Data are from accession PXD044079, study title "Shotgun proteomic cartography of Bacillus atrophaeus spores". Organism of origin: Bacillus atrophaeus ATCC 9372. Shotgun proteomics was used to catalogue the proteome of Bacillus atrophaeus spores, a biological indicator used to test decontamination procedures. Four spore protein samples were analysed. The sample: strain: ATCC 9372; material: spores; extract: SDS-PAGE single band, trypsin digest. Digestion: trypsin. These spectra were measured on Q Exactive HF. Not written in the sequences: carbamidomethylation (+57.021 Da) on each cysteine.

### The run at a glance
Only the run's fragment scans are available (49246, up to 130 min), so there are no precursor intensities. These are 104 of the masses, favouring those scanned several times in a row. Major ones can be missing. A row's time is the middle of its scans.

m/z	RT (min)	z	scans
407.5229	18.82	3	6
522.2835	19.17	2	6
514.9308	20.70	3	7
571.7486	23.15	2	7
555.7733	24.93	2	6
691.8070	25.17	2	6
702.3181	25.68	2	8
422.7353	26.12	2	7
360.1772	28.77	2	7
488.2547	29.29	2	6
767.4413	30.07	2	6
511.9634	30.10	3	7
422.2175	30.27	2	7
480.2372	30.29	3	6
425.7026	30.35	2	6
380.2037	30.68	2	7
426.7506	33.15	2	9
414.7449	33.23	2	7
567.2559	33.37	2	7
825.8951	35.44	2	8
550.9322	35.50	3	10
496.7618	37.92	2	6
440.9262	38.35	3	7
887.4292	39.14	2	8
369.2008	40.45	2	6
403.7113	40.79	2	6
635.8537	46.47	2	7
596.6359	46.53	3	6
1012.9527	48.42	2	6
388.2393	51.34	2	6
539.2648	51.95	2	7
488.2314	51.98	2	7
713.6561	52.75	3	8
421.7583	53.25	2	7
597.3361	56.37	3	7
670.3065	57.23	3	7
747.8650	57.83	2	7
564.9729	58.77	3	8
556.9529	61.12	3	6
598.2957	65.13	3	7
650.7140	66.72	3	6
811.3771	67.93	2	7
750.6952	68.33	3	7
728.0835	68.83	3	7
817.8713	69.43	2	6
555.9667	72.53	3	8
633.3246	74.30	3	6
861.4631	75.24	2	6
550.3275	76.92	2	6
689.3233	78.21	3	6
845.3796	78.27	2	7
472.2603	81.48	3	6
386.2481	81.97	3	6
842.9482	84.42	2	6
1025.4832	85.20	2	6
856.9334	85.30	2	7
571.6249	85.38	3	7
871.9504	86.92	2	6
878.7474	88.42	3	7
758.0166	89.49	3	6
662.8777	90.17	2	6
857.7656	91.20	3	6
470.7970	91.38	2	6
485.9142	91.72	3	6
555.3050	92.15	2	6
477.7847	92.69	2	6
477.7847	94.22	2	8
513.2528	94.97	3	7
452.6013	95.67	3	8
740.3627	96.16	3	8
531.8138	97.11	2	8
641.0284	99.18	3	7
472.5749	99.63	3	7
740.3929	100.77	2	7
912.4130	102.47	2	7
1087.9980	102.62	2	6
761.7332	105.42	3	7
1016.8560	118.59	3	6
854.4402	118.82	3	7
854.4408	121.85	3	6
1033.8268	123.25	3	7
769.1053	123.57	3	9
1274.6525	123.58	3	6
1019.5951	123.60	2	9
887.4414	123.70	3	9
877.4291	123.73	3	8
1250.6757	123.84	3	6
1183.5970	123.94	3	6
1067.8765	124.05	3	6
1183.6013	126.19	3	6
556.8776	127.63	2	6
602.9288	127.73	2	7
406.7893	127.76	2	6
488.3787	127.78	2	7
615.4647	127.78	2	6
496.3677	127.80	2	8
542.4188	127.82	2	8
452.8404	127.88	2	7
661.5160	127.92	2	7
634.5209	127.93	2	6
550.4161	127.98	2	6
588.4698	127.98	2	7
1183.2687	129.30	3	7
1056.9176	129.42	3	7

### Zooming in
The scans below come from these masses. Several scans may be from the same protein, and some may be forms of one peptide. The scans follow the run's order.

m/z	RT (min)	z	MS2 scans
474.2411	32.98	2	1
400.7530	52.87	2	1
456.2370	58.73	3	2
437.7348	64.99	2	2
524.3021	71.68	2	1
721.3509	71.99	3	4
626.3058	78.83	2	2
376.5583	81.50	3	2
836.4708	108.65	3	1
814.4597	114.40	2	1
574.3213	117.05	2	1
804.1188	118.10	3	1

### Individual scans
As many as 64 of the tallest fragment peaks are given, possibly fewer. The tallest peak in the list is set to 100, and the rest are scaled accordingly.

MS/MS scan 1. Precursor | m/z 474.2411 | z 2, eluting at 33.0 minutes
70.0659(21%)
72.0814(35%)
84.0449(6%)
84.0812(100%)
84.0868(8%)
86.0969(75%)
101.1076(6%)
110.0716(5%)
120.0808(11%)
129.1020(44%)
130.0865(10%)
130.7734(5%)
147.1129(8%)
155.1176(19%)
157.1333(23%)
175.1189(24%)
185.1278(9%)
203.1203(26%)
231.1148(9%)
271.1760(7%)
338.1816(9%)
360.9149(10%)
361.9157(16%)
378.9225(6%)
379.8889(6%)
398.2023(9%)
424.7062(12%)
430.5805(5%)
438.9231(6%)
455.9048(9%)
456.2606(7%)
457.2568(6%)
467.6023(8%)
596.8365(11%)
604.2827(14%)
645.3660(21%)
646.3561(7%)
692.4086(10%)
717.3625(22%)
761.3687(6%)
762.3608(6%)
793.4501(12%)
Leading candidate: VMLEHYR
Confidence in the match: firm, 99%
Protein: YugO (BATR1942_13505, A0ABM5M0N5)
Fragment assignments: y1+ = 175.12; y2+ = 338.18; y4+ = 604.28; y5+ = 717.36; y6++ = 424.71; b2+ = 231.11; a2+ = 203.12; imm V = 72.08; imm E-H2O = 84.04; imm L/I = 86.10; imm H = 110.07

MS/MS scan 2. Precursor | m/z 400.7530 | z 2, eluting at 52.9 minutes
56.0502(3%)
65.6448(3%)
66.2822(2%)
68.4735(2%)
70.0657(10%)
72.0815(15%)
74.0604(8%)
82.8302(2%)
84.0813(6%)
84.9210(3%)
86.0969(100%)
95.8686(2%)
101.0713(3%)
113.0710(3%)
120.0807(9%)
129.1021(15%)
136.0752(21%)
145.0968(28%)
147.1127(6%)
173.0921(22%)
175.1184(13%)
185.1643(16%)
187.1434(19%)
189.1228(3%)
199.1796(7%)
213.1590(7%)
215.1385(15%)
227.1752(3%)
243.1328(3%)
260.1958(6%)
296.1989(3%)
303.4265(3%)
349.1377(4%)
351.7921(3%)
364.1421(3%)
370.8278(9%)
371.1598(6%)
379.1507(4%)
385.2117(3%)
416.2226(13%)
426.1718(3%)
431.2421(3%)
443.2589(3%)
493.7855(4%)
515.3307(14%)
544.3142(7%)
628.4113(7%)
Leading candidate: TALLINR
Confidence in the match: speculative, 30%
Protein: Fe-S oxidoreductase (BATR1942_13025, A0ABN3ZD83), if the peptide is right
Fragment assignments: y1+ = 175.12; y4+ = 515.33; y5+ = 628.41; b2+ = 173.09; y3-NH3+ = 385.21; a1+ = 74.06; a2+ = 145.10; internal-LL-CO = 199.18; internal-LL = 227.18; imm L/I = 86.10

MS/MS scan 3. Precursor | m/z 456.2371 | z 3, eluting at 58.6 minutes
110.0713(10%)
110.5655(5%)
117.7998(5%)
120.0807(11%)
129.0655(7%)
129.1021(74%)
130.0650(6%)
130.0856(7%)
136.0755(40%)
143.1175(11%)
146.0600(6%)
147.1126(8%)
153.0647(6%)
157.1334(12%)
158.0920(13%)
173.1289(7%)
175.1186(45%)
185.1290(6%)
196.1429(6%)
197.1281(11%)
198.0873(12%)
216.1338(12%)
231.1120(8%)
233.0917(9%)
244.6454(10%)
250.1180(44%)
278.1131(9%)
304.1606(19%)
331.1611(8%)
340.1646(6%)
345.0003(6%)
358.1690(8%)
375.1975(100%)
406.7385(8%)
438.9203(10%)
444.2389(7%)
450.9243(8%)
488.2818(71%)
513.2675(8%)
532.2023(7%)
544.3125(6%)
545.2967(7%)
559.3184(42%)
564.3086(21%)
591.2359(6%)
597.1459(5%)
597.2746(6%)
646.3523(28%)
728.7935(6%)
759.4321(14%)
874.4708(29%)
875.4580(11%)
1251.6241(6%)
Leading candidate: NYSKDLSALAER
Confidence in the match: firm, 99%
Protein: Metal-dependent hydrolase (BATR1942_01415, A0ABM5LTS1)
Fragment assignments: y1+ = 175.12; y2+ = 304.16; y3+ = 375.20; y4+ = 488.28; y4++ = 244.65; y5+ = 559.32; y6+ = 646.35; y7+ = 759.43; y10++ = 545.30; b2+ = 278.11; y1-NH3+ = 158.09; y3-NH3+ = 358.17; b5-NH3+ = 591.24; a2+ = 250.12; internal-AL-CO = 157.13; internal-AL = 185.13; internal-SK = 216.13; internal-SKD = 331.16; imm Y = 136.08

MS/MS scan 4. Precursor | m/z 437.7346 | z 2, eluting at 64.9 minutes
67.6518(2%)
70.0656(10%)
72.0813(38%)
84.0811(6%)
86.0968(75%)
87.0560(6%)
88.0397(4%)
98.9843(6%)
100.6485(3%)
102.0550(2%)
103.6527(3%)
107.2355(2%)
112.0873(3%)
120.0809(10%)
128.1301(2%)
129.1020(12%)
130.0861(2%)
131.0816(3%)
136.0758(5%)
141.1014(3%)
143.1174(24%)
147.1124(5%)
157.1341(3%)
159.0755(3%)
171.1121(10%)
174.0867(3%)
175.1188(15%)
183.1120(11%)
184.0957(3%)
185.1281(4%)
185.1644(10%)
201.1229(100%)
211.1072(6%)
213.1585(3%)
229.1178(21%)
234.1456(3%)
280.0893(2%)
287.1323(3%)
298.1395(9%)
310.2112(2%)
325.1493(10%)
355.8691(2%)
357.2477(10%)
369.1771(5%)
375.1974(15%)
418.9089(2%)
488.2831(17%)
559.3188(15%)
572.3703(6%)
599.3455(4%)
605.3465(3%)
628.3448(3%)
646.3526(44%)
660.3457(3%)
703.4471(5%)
Relative to scan 3, the neutral mass is about 492.23 Da lighter. Shared peaks include scan 3's y1+, y3+, y4+, y5+ and y6+.
Leading candidate: DLSALAER
Confidence in the match: firm, 99%
Protein: Metal-dependent hydrolase (BATR1942_01415, A0ABM5LTS1)
Fragment assignments: y1+ = 175.12; y3+ = 375.20; y4+ = 488.28; y5+ = 559.32; y6+ = 646.35; b2+ = 229.12; y2-NH3+ = 287.13; y6-H2O+ = 628.34; b2-H2O+ = 211.11; b3-H2O+ = 298.14; b4-H2O+ = 369.18; a1+ = 88.04; a2+ = 201.12; internal-SA-CO = 131.08; internal-AL-CO = 157.13; internal-SA = 159.08; internal-AL = 185.13; imm L/I = 86.10; imm E = 102.06; imm R-NH3 = 112.09

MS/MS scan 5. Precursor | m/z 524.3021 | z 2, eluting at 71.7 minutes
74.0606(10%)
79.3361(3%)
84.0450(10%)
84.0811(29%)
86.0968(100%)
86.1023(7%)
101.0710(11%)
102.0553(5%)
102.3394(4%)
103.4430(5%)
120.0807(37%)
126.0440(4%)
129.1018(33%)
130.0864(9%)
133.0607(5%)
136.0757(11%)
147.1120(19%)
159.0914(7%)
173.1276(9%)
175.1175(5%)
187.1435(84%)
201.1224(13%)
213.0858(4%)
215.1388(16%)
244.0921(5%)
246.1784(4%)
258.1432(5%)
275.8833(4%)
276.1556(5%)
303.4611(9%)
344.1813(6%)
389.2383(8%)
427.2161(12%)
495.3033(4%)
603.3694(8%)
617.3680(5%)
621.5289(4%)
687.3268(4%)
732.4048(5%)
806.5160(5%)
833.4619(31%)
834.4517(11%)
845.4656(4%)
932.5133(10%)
Leading candidate: TLTELTLEK
Confidence in the match: firm, 99%
Protein: YugO (BATR1942_13505, A0ABM5M0N5)
Fragment assignments: y1+ = 147.11; y2+ = 276.16; y3+ = 389.24; y5+ = 603.37; y6+ = 732.40; y7+ = 833.46; b2+ = 215.14; y1-H2O+ = 129.10; y1-NH3+ = 130.09; y2-H2O+ = 258.14; b4-H2O+ = 427.22; a1+ = 74.06; a2+ = 187.14; internal-LTE = 344.18; imm E-H2O = 84.05; imm K-NH3 = 84.08; imm L/I = 86.10; imm E = 102.06

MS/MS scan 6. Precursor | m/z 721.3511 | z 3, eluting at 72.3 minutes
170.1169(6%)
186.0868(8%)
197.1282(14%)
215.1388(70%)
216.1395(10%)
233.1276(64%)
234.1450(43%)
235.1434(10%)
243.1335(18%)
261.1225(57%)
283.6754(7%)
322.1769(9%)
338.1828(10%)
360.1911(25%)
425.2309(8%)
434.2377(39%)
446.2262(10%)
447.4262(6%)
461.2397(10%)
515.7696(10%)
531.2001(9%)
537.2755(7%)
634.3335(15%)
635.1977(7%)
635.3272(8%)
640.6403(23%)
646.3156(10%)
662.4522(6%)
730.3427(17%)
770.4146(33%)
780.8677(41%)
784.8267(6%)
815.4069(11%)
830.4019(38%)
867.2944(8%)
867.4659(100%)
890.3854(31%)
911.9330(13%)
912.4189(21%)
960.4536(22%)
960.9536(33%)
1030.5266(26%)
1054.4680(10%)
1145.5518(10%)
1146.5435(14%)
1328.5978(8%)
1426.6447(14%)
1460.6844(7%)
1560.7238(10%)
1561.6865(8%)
Leading candidate: ELPYVTGQEDYPPARPDSK
Confidence in the match: firm, 99%
Protein: Metal-dependent hydrolase (BATR1942_01415, A0ABM5LTS1)
Fragment assignments: y2+ = 234.15; y4+ = 446.23; y7+ = 770.41; y8+ = 867.47; y8++ = 434.24; y9+ = 1030.53; y9++ = 515.77; y10+ = 1145.55; y13++ = 730.34; y14++ = 780.87; y15++ = 830.40; y16++ = 911.93; y17++ = 960.45; y17+++ = 640.64; b2+ = 243.13; b14+ = 1560.72; y8-H2O++ = 425.23; b3-H2O+ = 322.18; a2+ = 215.14; internal-GQ = 186.09; internal-PY-CO = 233.13; internal-PY = 261.12; internal-PYV = 360.19; internal-PYVT = 461.24; internal-PARPD = 537.28; internal-PPARPD = 634.33; internal-PYVTGQ = 646.32; a2+ M+1 = 216.14; y17++ M+1 = 960.95

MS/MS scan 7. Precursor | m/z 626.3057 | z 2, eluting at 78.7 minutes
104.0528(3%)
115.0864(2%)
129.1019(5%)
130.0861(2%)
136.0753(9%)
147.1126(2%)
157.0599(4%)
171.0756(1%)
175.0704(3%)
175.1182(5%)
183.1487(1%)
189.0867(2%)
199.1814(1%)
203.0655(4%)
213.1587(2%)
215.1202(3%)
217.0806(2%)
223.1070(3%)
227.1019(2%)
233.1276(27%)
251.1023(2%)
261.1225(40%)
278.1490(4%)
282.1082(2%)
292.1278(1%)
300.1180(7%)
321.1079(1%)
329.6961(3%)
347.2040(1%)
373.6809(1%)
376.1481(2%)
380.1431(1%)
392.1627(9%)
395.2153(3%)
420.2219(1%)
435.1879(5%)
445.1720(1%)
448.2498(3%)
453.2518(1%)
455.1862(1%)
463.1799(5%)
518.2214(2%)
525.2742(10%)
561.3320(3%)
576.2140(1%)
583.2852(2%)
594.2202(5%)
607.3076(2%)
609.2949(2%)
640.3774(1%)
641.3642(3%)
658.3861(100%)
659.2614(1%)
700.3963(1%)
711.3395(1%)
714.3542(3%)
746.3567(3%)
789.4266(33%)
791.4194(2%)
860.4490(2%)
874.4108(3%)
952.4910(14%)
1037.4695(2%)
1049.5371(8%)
Leading candidate: SDPYMPLSSVR
Confidence in the match: firm, 99%
Protein: Metal-dependent hydrolase (BATR1942_01415, A0ABM5LTS1)
Fragment assignments: y1+ = 175.12; y4+ = 448.25; y5+ = 561.33; y6+ = 658.39; y6++ = 329.70; y7+ = 789.43; y7++ = 395.22; y8+ = 952.49; y9+ = 1049.54; y9++ = 525.27; b2+ = 203.07; b3+ = 300.12; b4+ = 463.18; b5+ = 594.22; y6-H2O+ = 640.38; y6-NH3+ = 641.36; b3-H2O+ = 282.11; b4-H2O+ = 445.17; b5-H2O+ = 576.21; a2+ = 175.07; a4+ = 435.19; internal-PY-CO = 233.13; internal-PY = 261.12; internal-DPY = 376.15; internal-PYM = 392.16; imm M = 104.05; imm Y = 136.08

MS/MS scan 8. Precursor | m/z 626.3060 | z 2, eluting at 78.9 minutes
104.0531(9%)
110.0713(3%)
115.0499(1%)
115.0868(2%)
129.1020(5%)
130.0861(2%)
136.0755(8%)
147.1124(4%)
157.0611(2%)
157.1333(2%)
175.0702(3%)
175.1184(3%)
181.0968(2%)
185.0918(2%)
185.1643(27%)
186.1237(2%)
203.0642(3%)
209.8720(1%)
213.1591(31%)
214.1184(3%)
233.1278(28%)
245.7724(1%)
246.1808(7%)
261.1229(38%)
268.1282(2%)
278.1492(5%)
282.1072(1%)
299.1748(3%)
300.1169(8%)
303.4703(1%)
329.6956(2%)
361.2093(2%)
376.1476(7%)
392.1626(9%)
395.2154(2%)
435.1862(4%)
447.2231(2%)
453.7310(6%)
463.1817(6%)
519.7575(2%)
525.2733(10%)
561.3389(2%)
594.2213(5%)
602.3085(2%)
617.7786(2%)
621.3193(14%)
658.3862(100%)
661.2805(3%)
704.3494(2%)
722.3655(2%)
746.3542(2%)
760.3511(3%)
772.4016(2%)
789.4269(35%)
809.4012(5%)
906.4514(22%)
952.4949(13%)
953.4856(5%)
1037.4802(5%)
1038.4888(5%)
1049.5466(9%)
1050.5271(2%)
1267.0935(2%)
The same precursor as scan 7 and at about the same time. Shared peaks include scan 7's y5+, y6+, y6++, y7+, y7++, y8+, y9+ and y9++.
Leading candidate: SDPYMPLSSVR
Confidence in the match: firm, 99%
Protein: Metal-dependent hydrolase (BATR1942_01415, A0ABM5LTS1)
Fragment assignments: y1+ = 175.12; y5+ = 561.34; y6+ = 658.39; y6++ = 329.70; y7+ = 789.43; y7++ = 395.22; y8+ = 952.49; y9+ = 1049.55; y9++ = 525.27; b2+ = 203.06; b3+ = 300.12; b4+ = 463.18; b5+ = 594.22; y7-NH3+ = 772.40; b3-H2O+ = 282.11; a2+ = 175.07; a4+ = 435.19; internal-PY-CO = 233.13; internal-PY = 261.12; internal-DPY = 376.15; internal-PYM = 392.16; imm M = 104.05; imm Y = 136.08
Probable co-eluting peptide: IVMPSTPYDVK/2 at m/z 625.33, with y1+ = 147.11; b2+ = 213.16; y2+ = 246.18; y3+ = 361.21; y5+ = 621.32; y6+ = 722.37; y7+ = 809.40; y8+ = 906.45

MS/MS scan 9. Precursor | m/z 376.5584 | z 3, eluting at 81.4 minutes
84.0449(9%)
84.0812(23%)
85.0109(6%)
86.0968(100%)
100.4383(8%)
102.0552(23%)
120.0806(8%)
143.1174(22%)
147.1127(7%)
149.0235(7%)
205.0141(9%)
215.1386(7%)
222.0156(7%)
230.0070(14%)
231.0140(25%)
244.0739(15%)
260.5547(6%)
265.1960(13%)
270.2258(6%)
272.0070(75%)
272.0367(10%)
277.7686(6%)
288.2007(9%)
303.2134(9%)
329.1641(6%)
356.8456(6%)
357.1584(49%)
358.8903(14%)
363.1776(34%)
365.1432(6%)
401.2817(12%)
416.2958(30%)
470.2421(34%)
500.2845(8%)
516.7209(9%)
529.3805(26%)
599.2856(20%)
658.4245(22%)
Leading candidate: no peptide assigned

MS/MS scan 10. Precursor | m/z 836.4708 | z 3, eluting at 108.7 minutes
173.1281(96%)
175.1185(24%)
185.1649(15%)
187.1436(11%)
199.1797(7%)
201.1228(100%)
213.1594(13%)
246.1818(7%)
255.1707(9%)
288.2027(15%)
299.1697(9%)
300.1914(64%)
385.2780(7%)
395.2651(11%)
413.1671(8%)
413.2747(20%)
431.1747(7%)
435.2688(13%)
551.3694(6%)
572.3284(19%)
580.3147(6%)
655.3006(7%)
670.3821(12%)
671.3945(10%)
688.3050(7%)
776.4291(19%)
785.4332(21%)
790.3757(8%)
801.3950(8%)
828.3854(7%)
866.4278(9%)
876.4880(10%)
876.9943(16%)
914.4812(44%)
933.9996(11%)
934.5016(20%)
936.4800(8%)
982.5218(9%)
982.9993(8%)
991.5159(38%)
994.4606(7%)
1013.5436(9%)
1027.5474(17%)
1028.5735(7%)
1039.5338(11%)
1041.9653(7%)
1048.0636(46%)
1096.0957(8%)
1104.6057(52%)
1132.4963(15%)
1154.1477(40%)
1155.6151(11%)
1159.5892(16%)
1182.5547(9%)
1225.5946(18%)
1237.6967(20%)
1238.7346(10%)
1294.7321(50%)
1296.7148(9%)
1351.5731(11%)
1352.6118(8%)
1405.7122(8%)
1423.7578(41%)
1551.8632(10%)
Leading candidate: TVVLIDDSLKEGPLIENVHFIR
Confidence in the match: firm, 99%
Protein: YugO (BATR1942_13505, A0ABM5M0N5)
Fragment assignments: y1+ = 175.12; y2+ = 288.20; y3+ = 435.27; y4+ = 572.33; y5+ = 671.39; y6+ = 785.43; y7+ = 914.48; y10+ = 1237.70; y11+ = 1294.73; y12+ = 1423.76; y13+ = 1551.86; y13++ = 776.43; y15++ = 876.49; y16++ = 934.00; y17++ = 991.52; y18++ = 1048.06; y19++ = 1104.61; y20++ = 1154.15; b2+ = 201.12; b3+ = 300.19; b4+ = 413.27; y17-H2O++ = 982.52; y17-NH3++ = 983.00; y18-NH3++ = 1039.53; y19-NH3++ = 1096.10; b4-H2O+ = 395.27; a2+ = 173.13; a4+ = 385.28; internal-VL-CO = 185.16; internal-VL = 213.16; internal-IDDS = 431.17; y15++ M+1 = 876.99; y16++ M+1 = 934.50

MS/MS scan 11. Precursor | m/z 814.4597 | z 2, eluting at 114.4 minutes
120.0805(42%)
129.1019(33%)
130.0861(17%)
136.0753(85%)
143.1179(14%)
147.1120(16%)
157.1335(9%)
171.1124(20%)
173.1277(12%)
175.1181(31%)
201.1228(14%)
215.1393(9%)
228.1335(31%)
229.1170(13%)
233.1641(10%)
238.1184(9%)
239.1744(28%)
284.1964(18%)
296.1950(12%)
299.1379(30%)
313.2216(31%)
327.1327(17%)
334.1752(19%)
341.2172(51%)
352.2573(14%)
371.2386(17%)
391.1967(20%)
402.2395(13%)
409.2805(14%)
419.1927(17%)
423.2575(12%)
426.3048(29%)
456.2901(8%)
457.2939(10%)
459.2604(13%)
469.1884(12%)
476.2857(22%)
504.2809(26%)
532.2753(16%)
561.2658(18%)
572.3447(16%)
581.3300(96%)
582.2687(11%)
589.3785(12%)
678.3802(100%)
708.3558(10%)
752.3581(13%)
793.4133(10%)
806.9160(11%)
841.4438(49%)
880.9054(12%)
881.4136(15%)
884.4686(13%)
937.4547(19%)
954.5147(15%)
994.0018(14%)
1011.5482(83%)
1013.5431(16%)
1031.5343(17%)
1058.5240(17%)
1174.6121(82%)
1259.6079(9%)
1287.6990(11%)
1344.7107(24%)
Leading candidate: LGIGLYGLYPSAYIK
Confidence in the match: firm, 99%
Protein: Alanine racemase (BATR1942_08640, A0ABM5LXP4)
Fragment assignments: y1+ = 147.11; y3+ = 423.26; y5+ = 581.33; y6+ = 678.38; y7+ = 841.44; y9+ = 1011.55; y10+ = 1174.61; y11+ = 1287.70; y12+ = 1344.71; b2+ = 171.11; b3+ = 284.20; b4+ = 341.22; y1-H2O+ = 129.10; y1-NH3+ = 130.09; y4-H2O+ = 476.29; a2+ = 143.12; a4+ = 313.22; internal-GIG = 228.13; internal-GLY = 334.18; internal-GLYG = 391.20; internal-YPSA = 419.19; internal-PSAYI = 532.28; imm Y = 136.08

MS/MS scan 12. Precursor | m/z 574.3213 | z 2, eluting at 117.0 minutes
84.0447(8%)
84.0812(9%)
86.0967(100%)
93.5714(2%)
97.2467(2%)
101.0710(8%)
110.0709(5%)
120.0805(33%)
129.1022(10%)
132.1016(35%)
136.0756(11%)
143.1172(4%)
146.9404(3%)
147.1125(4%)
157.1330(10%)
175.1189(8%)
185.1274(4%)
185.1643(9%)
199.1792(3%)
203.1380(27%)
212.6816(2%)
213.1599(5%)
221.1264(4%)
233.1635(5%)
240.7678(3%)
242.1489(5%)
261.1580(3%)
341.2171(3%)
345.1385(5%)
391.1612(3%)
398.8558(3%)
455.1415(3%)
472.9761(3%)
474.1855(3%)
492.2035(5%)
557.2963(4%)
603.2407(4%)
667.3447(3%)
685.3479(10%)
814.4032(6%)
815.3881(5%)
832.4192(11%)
Leading candidate: VLQTDQFLAL
Confidence in the match: firm, 99%
Protein: YugO (BATR1942_13505, A0ABM5M0N5)
Fragment assignments: y1+ = 132.10; y2+ = 203.14; b2+ = 213.16; b3+ = 341.22; b5+ = 557.30; b6+ = 685.35; b7+ = 832.42; y2-H2O+ = 185.13; b6-H2O+ = 667.34; b7-H2O+ = 814.40; b7-NH3+ = 815.39; a2+ = 185.16; internal-FL-CO = 233.16; internal-LQ = 242.15; internal-FL = 261.16; internal-QTD = 345.14; internal-DQF = 391.16; imm Q-NH3 = 84.04; imm L/I = 86.10; imm Q = 101.07; imm F = 120.08

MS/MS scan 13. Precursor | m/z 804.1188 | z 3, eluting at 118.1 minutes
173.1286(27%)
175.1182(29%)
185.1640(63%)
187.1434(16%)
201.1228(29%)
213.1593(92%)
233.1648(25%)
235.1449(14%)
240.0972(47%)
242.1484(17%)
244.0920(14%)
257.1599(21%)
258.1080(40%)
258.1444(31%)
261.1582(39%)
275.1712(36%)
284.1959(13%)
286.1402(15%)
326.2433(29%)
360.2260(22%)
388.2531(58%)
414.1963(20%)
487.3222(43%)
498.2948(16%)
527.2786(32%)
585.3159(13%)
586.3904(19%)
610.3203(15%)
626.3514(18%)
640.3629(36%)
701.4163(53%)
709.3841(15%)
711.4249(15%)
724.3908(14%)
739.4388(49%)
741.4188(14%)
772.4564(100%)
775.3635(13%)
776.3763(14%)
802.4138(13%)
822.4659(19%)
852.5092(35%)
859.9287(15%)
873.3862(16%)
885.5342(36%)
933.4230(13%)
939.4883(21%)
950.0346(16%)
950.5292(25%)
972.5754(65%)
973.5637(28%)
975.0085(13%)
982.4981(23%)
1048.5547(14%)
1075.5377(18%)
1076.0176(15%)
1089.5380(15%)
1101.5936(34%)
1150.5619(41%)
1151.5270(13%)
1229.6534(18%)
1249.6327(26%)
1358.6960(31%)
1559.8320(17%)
Leading candidate: VLLAGDAVITVEQESLADVVIQK
Confidence in the match: firm, 99%
Protein: Metal-dependent hydrolase (BATR1942_01415, A0ABM5LTS1)
Fragment assignments: y2+ = 275.17; y3+ = 388.25; y4+ = 487.32; y5+ = 586.39; y6+ = 701.42; y7+ = 772.46; y8+ = 885.53; y9+ = 972.58; y10+ = 1101.59; y11+ = 1229.65; y12+ = 1358.70; b2+ = 213.16; b3+ = 326.24; b7+ = 640.36; b8+ = 739.44; b9+ = 852.51; y2-H2O+ = 257.16; y2-NH3+ = 258.14; a2+ = 185.16; internal-TV-CO = 173.13; internal-TV = 201.12; internal-EQ-H2O = 240.10; internal-IQ = 242.15; internal-AGD = 244.09; internal-EQ = 258.11; internal-AVI = 284.20; internal-DAV = 286.14

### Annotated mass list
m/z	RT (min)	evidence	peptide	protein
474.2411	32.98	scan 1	VMLEHYR	YugO (A0ABM5M0N5)
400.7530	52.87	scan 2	TALLINR (only a guess)	Fe-S oxidoreductase (A0ABN3ZD83), if the peptide is right
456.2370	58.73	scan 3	NYSKDLSALAER	Metal-dependent hydrolase (A0ABM5LTS1)
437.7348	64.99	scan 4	DLSALAER	Metal-dependent hydrolase (A0ABM5LTS1)
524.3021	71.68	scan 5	TLTELTLEK	YugO (A0ABM5M0N5)
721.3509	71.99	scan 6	ELPYVTGQEDYPPARPDSK	Metal-dependent hydrolase (A0ABM5LTS1)
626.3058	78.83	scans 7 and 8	SDPYMPLSSVR	Metal-dependent hydrolase (A0ABM5LTS1)
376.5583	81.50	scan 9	no label	-
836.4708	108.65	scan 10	TVVLIDDSLKEGPLIENVHFIR	YugO (A0ABM5M0N5)
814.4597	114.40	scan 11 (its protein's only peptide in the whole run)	LGIGLYGLYPSAYIK	Alanine racemase (A0ABM5LXP4) (rests on one peptide)
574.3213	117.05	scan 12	VLQTDQFLAL	YugO (A0ABM5M0N5)
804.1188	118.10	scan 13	VLLAGDAVITVEQESLADVVIQK	Metal-dependent hydrolase (A0ABM5LTS1)

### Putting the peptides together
- Scans 1, 5, 10 and 12: 4 peptides of YugO (BATR1942_13505, A0ABM5M0N5). These scans cover residues 141-162, 246-252, 262-270 and 319-328 of its 328 residues.
- Scans 3, 4, 6, 7, 8 and 13: 5 peptides of Metal-dependent hydrolase (BATR1942_01415, A0ABM5LTS1). These scans cover residues 2-12, 106-124, 183-205 and 249-260 of its 265 residues.